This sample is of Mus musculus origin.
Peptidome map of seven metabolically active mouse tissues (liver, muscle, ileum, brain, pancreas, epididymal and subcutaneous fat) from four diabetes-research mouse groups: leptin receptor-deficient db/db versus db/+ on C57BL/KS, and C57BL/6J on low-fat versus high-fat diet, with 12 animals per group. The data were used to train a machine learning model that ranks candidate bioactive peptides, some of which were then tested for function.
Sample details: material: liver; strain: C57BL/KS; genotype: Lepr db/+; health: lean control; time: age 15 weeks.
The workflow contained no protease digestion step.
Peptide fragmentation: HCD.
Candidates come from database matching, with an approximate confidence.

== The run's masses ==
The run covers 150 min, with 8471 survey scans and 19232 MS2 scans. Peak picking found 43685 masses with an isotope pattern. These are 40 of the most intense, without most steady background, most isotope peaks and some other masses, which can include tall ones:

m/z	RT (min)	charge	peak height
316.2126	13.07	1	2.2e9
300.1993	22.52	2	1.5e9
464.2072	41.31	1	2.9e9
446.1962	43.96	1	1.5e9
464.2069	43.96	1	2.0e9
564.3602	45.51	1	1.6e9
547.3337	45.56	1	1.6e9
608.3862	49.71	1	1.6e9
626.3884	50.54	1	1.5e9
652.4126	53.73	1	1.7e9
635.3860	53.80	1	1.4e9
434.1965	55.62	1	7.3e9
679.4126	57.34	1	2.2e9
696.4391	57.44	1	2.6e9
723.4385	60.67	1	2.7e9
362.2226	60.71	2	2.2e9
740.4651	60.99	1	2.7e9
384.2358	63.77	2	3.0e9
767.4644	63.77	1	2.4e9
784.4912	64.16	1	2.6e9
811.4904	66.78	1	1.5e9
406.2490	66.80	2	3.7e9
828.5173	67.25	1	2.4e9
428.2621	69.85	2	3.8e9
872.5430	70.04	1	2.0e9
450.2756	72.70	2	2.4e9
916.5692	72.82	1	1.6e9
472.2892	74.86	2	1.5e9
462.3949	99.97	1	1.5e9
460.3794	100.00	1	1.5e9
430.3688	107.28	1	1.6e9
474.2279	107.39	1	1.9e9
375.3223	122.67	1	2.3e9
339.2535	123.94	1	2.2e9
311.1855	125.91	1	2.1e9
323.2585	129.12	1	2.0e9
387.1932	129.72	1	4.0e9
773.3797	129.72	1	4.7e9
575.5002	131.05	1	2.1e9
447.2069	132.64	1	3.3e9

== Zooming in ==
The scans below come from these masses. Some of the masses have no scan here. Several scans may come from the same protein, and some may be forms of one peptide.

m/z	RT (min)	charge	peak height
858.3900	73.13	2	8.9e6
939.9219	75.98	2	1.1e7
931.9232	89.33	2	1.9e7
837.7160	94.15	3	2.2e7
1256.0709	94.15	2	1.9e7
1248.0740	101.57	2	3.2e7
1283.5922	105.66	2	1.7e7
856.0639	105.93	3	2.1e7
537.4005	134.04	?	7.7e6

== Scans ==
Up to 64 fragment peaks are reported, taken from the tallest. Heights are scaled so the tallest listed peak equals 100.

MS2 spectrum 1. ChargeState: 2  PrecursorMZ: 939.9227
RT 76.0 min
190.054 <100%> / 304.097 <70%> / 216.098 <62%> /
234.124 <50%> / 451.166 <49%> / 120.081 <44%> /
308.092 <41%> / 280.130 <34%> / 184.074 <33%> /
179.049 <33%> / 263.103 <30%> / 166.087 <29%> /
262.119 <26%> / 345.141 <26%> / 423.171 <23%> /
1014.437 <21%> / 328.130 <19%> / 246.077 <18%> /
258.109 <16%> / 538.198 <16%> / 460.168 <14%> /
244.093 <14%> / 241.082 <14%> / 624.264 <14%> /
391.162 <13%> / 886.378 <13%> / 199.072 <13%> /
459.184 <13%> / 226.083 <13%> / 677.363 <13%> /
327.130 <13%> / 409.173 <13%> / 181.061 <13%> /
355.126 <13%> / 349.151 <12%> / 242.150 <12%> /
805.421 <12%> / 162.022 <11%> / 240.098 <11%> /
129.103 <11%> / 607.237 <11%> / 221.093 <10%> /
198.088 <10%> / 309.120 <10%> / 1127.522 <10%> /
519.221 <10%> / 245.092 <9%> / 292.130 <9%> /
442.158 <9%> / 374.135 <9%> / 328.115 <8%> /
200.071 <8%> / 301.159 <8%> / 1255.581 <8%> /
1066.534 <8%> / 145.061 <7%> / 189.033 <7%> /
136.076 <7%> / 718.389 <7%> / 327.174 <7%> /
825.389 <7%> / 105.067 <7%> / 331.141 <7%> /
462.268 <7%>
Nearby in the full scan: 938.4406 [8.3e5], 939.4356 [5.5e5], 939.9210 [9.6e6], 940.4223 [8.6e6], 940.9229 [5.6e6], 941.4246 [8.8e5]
Interpreted peaks:
ion	m/z
y(1) +F	166.087
y(2) +N	280.130
y(3) +E	409.173
y(5) +SQ	624.264
b(1) +(+42.01)-M(+15.99)	190.054
b(2) +N	304.097
b(3) +F	451.166
b(4) +S	538.198
b(7) +GKY	886.378
b(8) +Q	1014.437
b(9) +L	1127.522
b(10) +Q	1255.581
y(2)-H2O	262.119
y(2)-NH3	263.103
y(3)-H2O	391.162
y(4)-H2O	519.221
y(5)-NH3	607.237
b(2)-CH4SO	240.098
a(3)	423.171
internal SG	145.061
internal QS-H2O	198.088
internal QS	216.098
internal EN-H2O	226.083
internal QL	242.150
internal EN	244.093
internal QE	258.109
internal YQ	292.130
internal SQE-H2O	327.130
internal NFS-H2O	331.141
internal SQE	345.141
internal NFS	349.151
internal SQEN	459.184
immonium F	120.081
immonium Y	136.076
Call: (+42.01)-M(+15.99)NFSGKYQLQSQENF - 99%

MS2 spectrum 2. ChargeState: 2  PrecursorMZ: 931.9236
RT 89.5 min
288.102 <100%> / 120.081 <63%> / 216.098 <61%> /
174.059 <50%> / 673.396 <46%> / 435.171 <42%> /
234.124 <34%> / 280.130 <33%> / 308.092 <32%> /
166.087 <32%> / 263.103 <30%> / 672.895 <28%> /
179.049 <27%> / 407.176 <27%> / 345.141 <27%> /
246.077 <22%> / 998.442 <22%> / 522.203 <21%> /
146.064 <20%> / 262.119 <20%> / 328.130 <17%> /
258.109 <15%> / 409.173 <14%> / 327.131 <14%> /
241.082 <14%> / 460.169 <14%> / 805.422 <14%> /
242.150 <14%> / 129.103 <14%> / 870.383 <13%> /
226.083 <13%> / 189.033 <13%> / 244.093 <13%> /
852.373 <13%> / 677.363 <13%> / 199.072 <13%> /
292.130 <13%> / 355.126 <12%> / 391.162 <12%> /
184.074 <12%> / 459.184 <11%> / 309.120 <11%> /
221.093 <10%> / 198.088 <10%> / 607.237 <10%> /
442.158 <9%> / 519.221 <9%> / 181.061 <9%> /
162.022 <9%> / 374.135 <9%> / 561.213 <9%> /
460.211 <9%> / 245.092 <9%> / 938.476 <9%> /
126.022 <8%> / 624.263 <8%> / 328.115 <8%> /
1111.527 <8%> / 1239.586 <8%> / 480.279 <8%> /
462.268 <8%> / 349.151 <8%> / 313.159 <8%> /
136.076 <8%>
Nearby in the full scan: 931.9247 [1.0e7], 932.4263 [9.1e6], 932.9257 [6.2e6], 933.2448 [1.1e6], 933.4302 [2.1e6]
Compared with scan 1, this peptide measures about 16.00 Da lighter. Shared peaks include that scan's y(1), y(2), y(3) and y(5). Shifted by that mass: scan 1's b(1) to 174.059, b(2) to 288.102, b(3) to 435.171, b(4) to 522.203, b(7) to 870.383.
Interpreted peaks:
ion	m/z
y(1) +F	166.087
y(2) +N	280.130
y(3) +E	409.173
y(5) +SQ	624.263
b(1) +(+42.01)-M	174.059
b(2) +N	288.102
b(3) +F	435.171
b(4) +S	522.203
b(7) +GKY	870.383
b(8) +Q	998.442
b(9) +L	1111.527
b(10) +Q	1239.586
y(2)-H2O	262.119
y(2)-NH3	263.103
y(3)-H2O	391.162
y(4)-H2O	519.221
y(5)-NH3	607.237
b(5)-H2O	561.213
b(7)-H2O	852.373
a(1)	146.064
a(3)	407.176
internal QS-H2O	198.088
internal QS	216.098
internal EN-H2O	226.083
internal QL	242.150
internal EN	244.093
internal QE	258.109
internal YQ	292.130
internal SQE-H2O	327.131
internal SQE	345.141
internal NFS	349.151
internal SQEN	459.184
immonium F	120.081
immonium Y	136.076
Call: (+42.01)-MNFSGKYQLQSQENF - 99%

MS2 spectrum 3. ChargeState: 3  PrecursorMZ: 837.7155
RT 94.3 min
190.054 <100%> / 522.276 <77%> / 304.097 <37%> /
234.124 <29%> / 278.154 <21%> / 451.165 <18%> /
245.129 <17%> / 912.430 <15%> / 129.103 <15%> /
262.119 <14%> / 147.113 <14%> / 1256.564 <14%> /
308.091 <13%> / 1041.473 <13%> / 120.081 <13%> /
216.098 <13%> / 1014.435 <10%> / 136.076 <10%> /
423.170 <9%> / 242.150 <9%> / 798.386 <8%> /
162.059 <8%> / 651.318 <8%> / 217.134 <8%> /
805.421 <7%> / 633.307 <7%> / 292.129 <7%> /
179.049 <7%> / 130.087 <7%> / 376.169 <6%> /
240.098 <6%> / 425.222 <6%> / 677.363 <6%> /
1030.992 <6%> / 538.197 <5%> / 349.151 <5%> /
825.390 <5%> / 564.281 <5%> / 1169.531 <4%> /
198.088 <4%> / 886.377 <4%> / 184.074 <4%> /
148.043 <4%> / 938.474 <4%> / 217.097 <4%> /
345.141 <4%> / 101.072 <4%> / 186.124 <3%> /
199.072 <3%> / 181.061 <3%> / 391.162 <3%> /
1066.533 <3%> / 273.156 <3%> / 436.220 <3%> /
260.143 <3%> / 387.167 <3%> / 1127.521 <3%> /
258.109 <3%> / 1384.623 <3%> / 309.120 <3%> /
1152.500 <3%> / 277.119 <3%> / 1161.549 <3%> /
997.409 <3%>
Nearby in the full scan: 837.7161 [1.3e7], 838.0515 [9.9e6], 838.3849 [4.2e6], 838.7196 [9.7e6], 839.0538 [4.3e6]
Against scan 1, this peptide measures about 632.29 Da heavier. The peaks in common include scan 1's b(1), b(2), b(3), b(4), b(7), b(8) and b(9). Shifted by that mass: scan 1's y(1) to 798.386 (y(6) here), y(2) to 912.430 (y(7) here), y(3) to 1041.473 (y(8) here), y(5) to 1256.564 (y(10) here).
Interpreted peaks:
ion	m/z
y(1) +K	147.113
y(2) +M	278.154
y(3) +F	425.222
y(4) +P	522.276
y(5) +E	651.318
y(6) +F	798.386
y(7) +N	912.430
y(8) +E	1041.473
y(9) +Q	1169.531
y(10) +S	1256.564
y(11) +Q	1384.623
y(17)(2+)	1030.992
y(19)(2+) +NF	1161.549
b(1) +(+42.01)-M(+15.99)	190.054
b(2) +N	304.097
b(3) +F	451.165
b(4) +S	538.197
b(7) +GKY	886.377
b(8) +Q	1014.435
b(9) +L	1127.521
y(1)-H2O	129.103
y(1)-NH3	130.087
y(2)-H2O	260.143
y(5)-H2O	633.307
y(9)-NH3	1152.500
b(2)-CH4SO	240.098
b(3)-CH4SO	387.167
b(8)-NH3	997.409
a(1)	162.059
a(3)	423.170
internal GK	186.124
internal QS-H2O	198.088
internal QS	216.098
internal PF-CO	217.134
internal NF-CO	234.124
internal QL	242.150
internal PF	245.129
internal QE	258.109
internal NF	262.119
internal SGK	273.156
internal FE	277.119
internal YQ	292.129
internal SQE	345.141
internal NFS	349.151
internal PFM	376.169
internal ENF	391.162
internal SGKY	436.220
immonium Q	101.072
immonium F	120.081
immonium Y	136.076
Call: (+42.01)-M(+15.99)NFSGKYQLQSQENFEPFMK - 99%

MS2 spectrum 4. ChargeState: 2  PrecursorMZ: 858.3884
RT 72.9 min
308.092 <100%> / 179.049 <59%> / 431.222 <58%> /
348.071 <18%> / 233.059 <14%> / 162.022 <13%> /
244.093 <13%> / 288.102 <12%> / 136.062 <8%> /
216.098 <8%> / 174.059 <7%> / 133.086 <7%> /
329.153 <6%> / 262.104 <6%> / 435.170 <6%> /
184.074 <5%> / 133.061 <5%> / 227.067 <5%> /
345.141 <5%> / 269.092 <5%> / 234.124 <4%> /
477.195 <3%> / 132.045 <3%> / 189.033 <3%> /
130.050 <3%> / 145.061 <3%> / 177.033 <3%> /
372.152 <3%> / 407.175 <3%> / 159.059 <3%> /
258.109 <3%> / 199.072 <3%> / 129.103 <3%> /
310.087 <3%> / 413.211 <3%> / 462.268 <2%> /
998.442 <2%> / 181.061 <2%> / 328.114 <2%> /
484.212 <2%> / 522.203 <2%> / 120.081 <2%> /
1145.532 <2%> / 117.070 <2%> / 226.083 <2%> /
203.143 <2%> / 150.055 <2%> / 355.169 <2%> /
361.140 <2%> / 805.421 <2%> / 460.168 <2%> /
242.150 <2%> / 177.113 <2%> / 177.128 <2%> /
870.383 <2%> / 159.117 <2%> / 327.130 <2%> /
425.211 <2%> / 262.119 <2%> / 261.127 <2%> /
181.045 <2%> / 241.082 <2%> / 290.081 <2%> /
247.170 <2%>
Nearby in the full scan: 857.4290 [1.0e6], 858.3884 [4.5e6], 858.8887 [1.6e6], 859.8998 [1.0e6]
Against scan 2, the neutral mass is about 147.07 Da lighter. The peaks in common include scan 2's b(1), b(2), b(3), b(4), b(7) and b(8). Shifted by that mass: that scan's y(2) to 133.061 (y(1) here), y(3) to 262.104 (y(2) here), y(5) to 477.195 (y(4) here).
Interpreted peaks:
ion	m/z
y(1) +N	133.061
y(2) +E	262.104
y(4) +SQ	477.195
b(1) +(+42.01)-M	174.059
b(2) +N	288.102
b(3) +F	435.170
b(4) +S	522.203
b(7) +GKY	870.383
b(8) +Q	998.442
y(2)-H2O	244.093
y(3)-H2O	372.152
y(4)-NH3	460.168
a(3)	407.175
immonium F	120.081
Call: (+42.01)-MNFSGKYQLQSQEN - 90%

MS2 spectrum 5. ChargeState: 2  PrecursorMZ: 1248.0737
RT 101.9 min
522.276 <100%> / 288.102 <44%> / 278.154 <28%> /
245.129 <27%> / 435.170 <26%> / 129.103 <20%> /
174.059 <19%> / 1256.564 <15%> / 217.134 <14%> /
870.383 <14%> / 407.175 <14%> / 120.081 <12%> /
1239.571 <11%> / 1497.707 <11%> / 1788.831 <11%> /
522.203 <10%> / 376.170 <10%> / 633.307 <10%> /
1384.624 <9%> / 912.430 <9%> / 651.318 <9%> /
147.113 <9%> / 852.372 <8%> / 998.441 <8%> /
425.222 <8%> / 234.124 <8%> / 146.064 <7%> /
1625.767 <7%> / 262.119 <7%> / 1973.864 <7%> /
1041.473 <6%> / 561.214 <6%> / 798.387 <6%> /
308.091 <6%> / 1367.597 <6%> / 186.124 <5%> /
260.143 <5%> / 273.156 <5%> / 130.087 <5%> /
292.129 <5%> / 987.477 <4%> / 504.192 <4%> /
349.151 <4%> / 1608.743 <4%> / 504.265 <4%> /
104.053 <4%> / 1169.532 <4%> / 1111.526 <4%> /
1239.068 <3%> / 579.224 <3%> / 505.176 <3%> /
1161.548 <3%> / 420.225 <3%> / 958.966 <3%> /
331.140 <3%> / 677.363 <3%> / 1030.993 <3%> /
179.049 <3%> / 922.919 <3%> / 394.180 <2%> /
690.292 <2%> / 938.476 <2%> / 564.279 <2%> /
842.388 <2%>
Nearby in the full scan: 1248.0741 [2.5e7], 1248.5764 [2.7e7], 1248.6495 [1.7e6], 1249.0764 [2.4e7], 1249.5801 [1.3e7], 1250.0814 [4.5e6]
Against scan 3, this peptide measures about 15.99 Da lighter. The peaks in common include scan 3's y(6), y(7), y(8), y(9), y(10), y(11), y(17)(2+) and y(19)(2+). Moved by the same mass: scan 3's b(1) to 174.059, b(2) to 288.102, b(3) to 435.170, b(4) to 522.203, b(7) to 870.383.
Interpreted peaks:
ion	m/z
y(1) +K	147.113
y(2) +M	278.154
y(3) +F	425.222
y(4) +P	522.276
y(5) +E	651.318
y(6) +F	798.387
y(7) +N	912.430
y(8) +E	1041.473
y(9) +Q	1169.532
y(10) +S	1256.564
y(11) +Q	1384.624
y(12) +L	1497.707
y(13) +Q	1625.767
y(14) +Y	1788.831
y(15)(2+) +K	958.966
y(16)(2+) +G	987.477
y(17)(2+) +S	1030.993
y(19)(2+) +NF	1161.548
b(1) +(+42.01)-M	174.059
b(2) +N	288.102
b(3) +F	435.170
b(4) +S	522.203
b(5) +G	579.224
b(7) +KY	870.383
b(8) +Q	998.441
b(9) +L	1111.526
b(15)(2+)	922.919
b(16) +E	1973.864
y(1)-H2O	129.103
y(1)-NH3	130.087
y(2)-H2O	260.143
y(4)-H2O	504.265
y(5)-H2O	633.307
y(11)-NH3	1367.597
y(13)-NH3	1608.743
b(4)-H2O	504.192
b(4)-NH3	505.176
b(5)-H2O	561.214
b(6)-NH3	690.292
b(7)-H2O	852.372
a(1)	146.064
a(3)	407.175
a(7)	842.388
precursor-H2O(2+)	1239.068
internal GK	186.124
internal PF-CO	217.134
internal NF-CO	234.124
internal PF	245.129
internal NF	262.119
internal SGK	273.156
internal YQ	292.129
internal NFS-H2O	331.140
internal NFS	349.151
internal PFM	376.170
internal KYQ	420.225
immonium M	104.053
immonium F	120.081
Call: (+42.01)-MNFSGKYQLQSQENFEPFMK - 99%

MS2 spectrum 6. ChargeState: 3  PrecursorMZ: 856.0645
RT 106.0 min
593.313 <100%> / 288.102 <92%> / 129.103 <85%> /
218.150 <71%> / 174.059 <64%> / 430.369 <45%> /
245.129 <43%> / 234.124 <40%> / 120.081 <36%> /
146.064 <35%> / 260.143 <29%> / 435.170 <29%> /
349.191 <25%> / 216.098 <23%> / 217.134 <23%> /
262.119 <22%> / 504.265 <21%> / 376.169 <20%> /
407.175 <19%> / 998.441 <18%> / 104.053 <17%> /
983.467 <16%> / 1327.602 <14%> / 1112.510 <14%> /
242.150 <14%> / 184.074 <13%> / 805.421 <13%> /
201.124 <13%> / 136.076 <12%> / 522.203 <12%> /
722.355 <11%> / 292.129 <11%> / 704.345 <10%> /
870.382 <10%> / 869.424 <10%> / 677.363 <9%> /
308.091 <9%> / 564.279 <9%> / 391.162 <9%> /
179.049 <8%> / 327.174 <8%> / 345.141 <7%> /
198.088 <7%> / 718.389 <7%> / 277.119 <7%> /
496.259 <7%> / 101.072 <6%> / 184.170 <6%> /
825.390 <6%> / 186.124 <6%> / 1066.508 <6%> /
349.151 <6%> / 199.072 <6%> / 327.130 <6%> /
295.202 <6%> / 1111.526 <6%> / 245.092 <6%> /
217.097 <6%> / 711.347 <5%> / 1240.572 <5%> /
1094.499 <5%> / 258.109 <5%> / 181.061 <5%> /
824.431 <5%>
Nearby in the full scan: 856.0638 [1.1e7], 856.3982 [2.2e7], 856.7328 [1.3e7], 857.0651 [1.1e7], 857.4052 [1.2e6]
Against scan 5, this peptide measures about 71.04 Da heavier. Shared peaks include that scan's b(1), b(2), b(3), b(4), b(7), b(8) and b(9). Shifted by that mass: that scan's y(1) to 218.150 (y(2) here), y(2) to 349.191 (y(3) here), y(3) to 496.259 (y(4) here), y(4) to 593.313 (y(5) here), y(5) to 722.355 (y(6) here).
Interpreted peaks:
ion	m/z
y(2) +KA	218.150
y(3) +M	349.191
y(4) +F	496.259
y(5) +P	593.313
y(6) +E	722.355
y(7) +F	869.424
y(8) +N	983.467
y(9) +E	1112.510
y(10) +Q	1240.572
y(11) +S	1327.602
y(18)(2+)	1066.508
y(18)(3+)	711.347
b(1) +(+42.01)-M	174.059
b(2) +N	288.102
b(3) +F	435.170
b(4) +S	522.203
b(7) +GKY	870.382
b(8) +Q	998.441
b(9) +L	1111.526
y(2)-NH3	201.124
y(6)-H2O	704.345
b(9)-NH3	1094.499
a(1)	146.064
a(3)	407.175
internal GK	186.124
internal QS-H2O	198.088
internal QS	216.098
internal PF-CO	217.134
internal NF-CO	234.124
internal QL	242.150
internal PF	245.129
internal QE	258.109
internal MK	260.143
internal NF	262.119
internal FE	277.119
internal YQ	292.129
internal SQE-H2O	327.130
internal SQE	345.141
internal NFS	349.151
internal PFM	376.169
internal ENF	391.162
internal PFMK	504.265
immonium Q	101.072
immonium M	104.053
immonium F	120.081
immonium Y	136.076
Call: (+42.01)-MNFSGKYQLQSQENFEPFMKA - 99%

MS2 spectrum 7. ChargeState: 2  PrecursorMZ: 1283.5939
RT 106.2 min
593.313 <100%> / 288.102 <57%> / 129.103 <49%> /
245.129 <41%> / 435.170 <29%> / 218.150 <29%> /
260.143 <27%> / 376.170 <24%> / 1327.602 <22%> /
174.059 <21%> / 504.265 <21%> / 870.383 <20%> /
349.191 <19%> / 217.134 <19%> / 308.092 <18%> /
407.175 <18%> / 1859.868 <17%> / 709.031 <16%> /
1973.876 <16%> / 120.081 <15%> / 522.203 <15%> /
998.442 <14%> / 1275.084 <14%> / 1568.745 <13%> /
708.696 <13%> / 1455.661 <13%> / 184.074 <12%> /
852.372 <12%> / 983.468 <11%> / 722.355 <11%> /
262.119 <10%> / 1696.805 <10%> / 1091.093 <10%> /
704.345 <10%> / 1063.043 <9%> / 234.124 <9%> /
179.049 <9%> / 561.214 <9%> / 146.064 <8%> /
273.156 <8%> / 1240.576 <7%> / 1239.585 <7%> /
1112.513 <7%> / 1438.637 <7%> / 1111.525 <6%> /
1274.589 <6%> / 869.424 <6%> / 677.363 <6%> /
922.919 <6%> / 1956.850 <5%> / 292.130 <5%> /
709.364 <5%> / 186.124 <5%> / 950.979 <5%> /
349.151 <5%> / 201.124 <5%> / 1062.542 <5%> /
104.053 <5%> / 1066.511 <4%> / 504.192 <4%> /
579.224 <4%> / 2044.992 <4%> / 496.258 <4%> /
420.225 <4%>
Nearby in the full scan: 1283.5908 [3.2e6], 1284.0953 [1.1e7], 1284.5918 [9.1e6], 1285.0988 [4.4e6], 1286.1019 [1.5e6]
The same neutral mass as scan 6, in a different charge state and at about the same time. Shared peaks include scan 6's y(5), y(6), y(7), y(8), y(9), y(10), y(11) and y(18)(2+).
Interpreted peaks:
ion	m/z
y(2) +KA	218.150
y(3) +M	349.191
y(4) +F	496.258
y(5) +P	593.313
y(6) +E	722.355
y(7) +F	869.424
y(8) +N	983.468
y(9) +E	1112.513
y(10) +Q	1240.576
y(11) +S	1327.602
y(12) +Q	1455.661
y(13) +L	1568.745
y(14) +Q	1696.805
y(15) +Y	1859.868
y(17) +GK	2044.992
y(18)(2+) +S	1066.511
b(1) +(+42.01)-M	174.059
b(2) +N	288.102
b(3) +F	435.170
b(4) +S	522.203
b(5) +G	579.224
b(7) +KY	870.383
b(8) +Q	998.442
b(9) +L	1111.525
b(10) +Q	1239.585
b(15)(2+)	922.919
b(16) +E	1973.876
y(2)-NH3	201.124
y(6)-H2O	704.345
y(12)-NH3	1438.637
b(4)-H2O	504.192
b(5)-H2O	561.214
b(7)-H2O	852.372
b(16)-NH3	1956.850
a(1)	146.064
a(3)	407.175
precursor-H2O(2+)	1274.589
precursor-NH3(2+)	1275.084
internal GK	186.124
internal PF-CO	217.134
internal NF-CO	234.124
internal PF	245.129
internal MK	260.143
internal NF	262.119
internal SGK	273.156
internal YQ	292.130
internal NFS	349.151
internal PFM	376.170
internal KYQ	420.225
internal PFMK	504.265
immonium M	104.053
immonium F	120.081
Call: (+42.01)-MNFSGKYQLQSQENFEPFMKA - 99%

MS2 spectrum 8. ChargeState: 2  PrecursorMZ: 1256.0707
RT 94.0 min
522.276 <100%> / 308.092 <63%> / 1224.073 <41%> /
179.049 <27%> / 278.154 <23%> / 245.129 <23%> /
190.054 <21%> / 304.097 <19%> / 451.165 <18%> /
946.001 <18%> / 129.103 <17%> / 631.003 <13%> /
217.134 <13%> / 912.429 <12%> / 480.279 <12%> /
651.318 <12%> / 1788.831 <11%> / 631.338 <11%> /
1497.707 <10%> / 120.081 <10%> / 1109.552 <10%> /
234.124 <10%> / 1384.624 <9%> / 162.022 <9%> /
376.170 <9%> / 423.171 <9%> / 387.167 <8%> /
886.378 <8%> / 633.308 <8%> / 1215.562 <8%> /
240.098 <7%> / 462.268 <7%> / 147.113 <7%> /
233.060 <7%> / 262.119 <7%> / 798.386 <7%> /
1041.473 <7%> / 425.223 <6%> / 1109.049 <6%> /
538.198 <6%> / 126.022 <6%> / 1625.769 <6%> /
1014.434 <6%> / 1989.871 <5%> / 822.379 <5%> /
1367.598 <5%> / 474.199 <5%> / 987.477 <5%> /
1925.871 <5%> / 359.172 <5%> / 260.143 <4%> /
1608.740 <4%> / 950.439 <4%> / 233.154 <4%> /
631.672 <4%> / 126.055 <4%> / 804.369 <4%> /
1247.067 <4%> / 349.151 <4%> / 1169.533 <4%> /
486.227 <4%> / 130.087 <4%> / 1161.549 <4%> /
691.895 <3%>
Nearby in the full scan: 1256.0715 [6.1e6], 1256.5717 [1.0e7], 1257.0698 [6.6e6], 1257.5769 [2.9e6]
The same neutral mass as scan 3, in a different charge state and at about the same time. Shared peaks include that scan's y(4), y(5), y(6), y(7), y(8), y(9), y(11) and y(19)(2+).
Interpreted peaks:
ion	m/z
y(1) +K	147.113
y(2) +M	278.154
y(3) +F	425.223
y(4) +P	522.276
y(5) +E	651.318
y(6) +F	798.386
y(7) +N	912.429
y(8) +E	1041.473
y(9) +Q	1169.533
y(11) +QS	1384.624
y(12) +L	1497.707
y(13) +Q	1625.769
y(14) +Y	1788.831
y(16)(2+) +GK	987.477
y(19)(2+) +NFS	1161.549
b(1) +(+42.01)-M(+15.99)	190.054
b(2) +N	304.097
b(3) +F	451.165
b(4) +S	538.198
b(7) +GKY	886.378
b(8) +Q	1014.434
b(16)	1989.871
y(1)-H2O	129.103
y(1)-NH3	130.087
y(2)-H2O	260.143
y(5)-H2O	633.308
y(11)-NH3	1367.598
y(13)-NH3	1608.740
b(2)-CH4SO	240.098
b(3)-CH4SO	387.167
b(4)-CH4SO	474.199
b(7)-CH4SO	822.379
b(8)-CH4SO	950.439
b(16)-CH4SO	1925.871
a(3)	423.171
precursor-CH4SO(2+)	1224.073
precursor-H2O(2+)	1247.067
internal PF-CO	217.134
internal NF-CO	234.124
internal PF	245.129
internal NF	262.119
internal NFS	349.151
internal PFM	376.170
immonium F	120.081
Call: (+42.01)-M(+15.99)NFSGKYQLQSQENFEPFMK - 99%

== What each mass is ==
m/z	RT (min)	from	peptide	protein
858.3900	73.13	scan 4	(+42.01)-MNFSGKYQLQSQEN	Fabp1
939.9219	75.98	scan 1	(+42.01)-M(+15.99)NFSGKYQLQSQENF	Fabp1
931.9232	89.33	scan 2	(+42.01)-MNFSGKYQLQSQENF	Fabp1
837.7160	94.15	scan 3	(+42.01)-M(+15.99)NFSGKYQLQSQENFEPFMK	Fabp1
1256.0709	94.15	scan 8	(+42.01)-M(+15.99)NFSGKYQLQSQENFEPFMK	Fabp1
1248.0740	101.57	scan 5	(+42.01)-MNFSGKYQLQSQENFEPFMK	Fabp1
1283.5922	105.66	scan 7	(+42.01)-MNFSGKYQLQSQENFEPFMKA	Fabp1
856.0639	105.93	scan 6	(+42.01)-MNFSGKYQLQSQENFEPFMKA	Fabp1
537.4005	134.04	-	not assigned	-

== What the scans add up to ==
- Scans 1, 2, 3, 4, 5, 6, 7 and 8: 4 peptides of Fatty acid-binding protein, liver (Fabp1, P12710). These scans cover residues 1-21 of its 127 residues.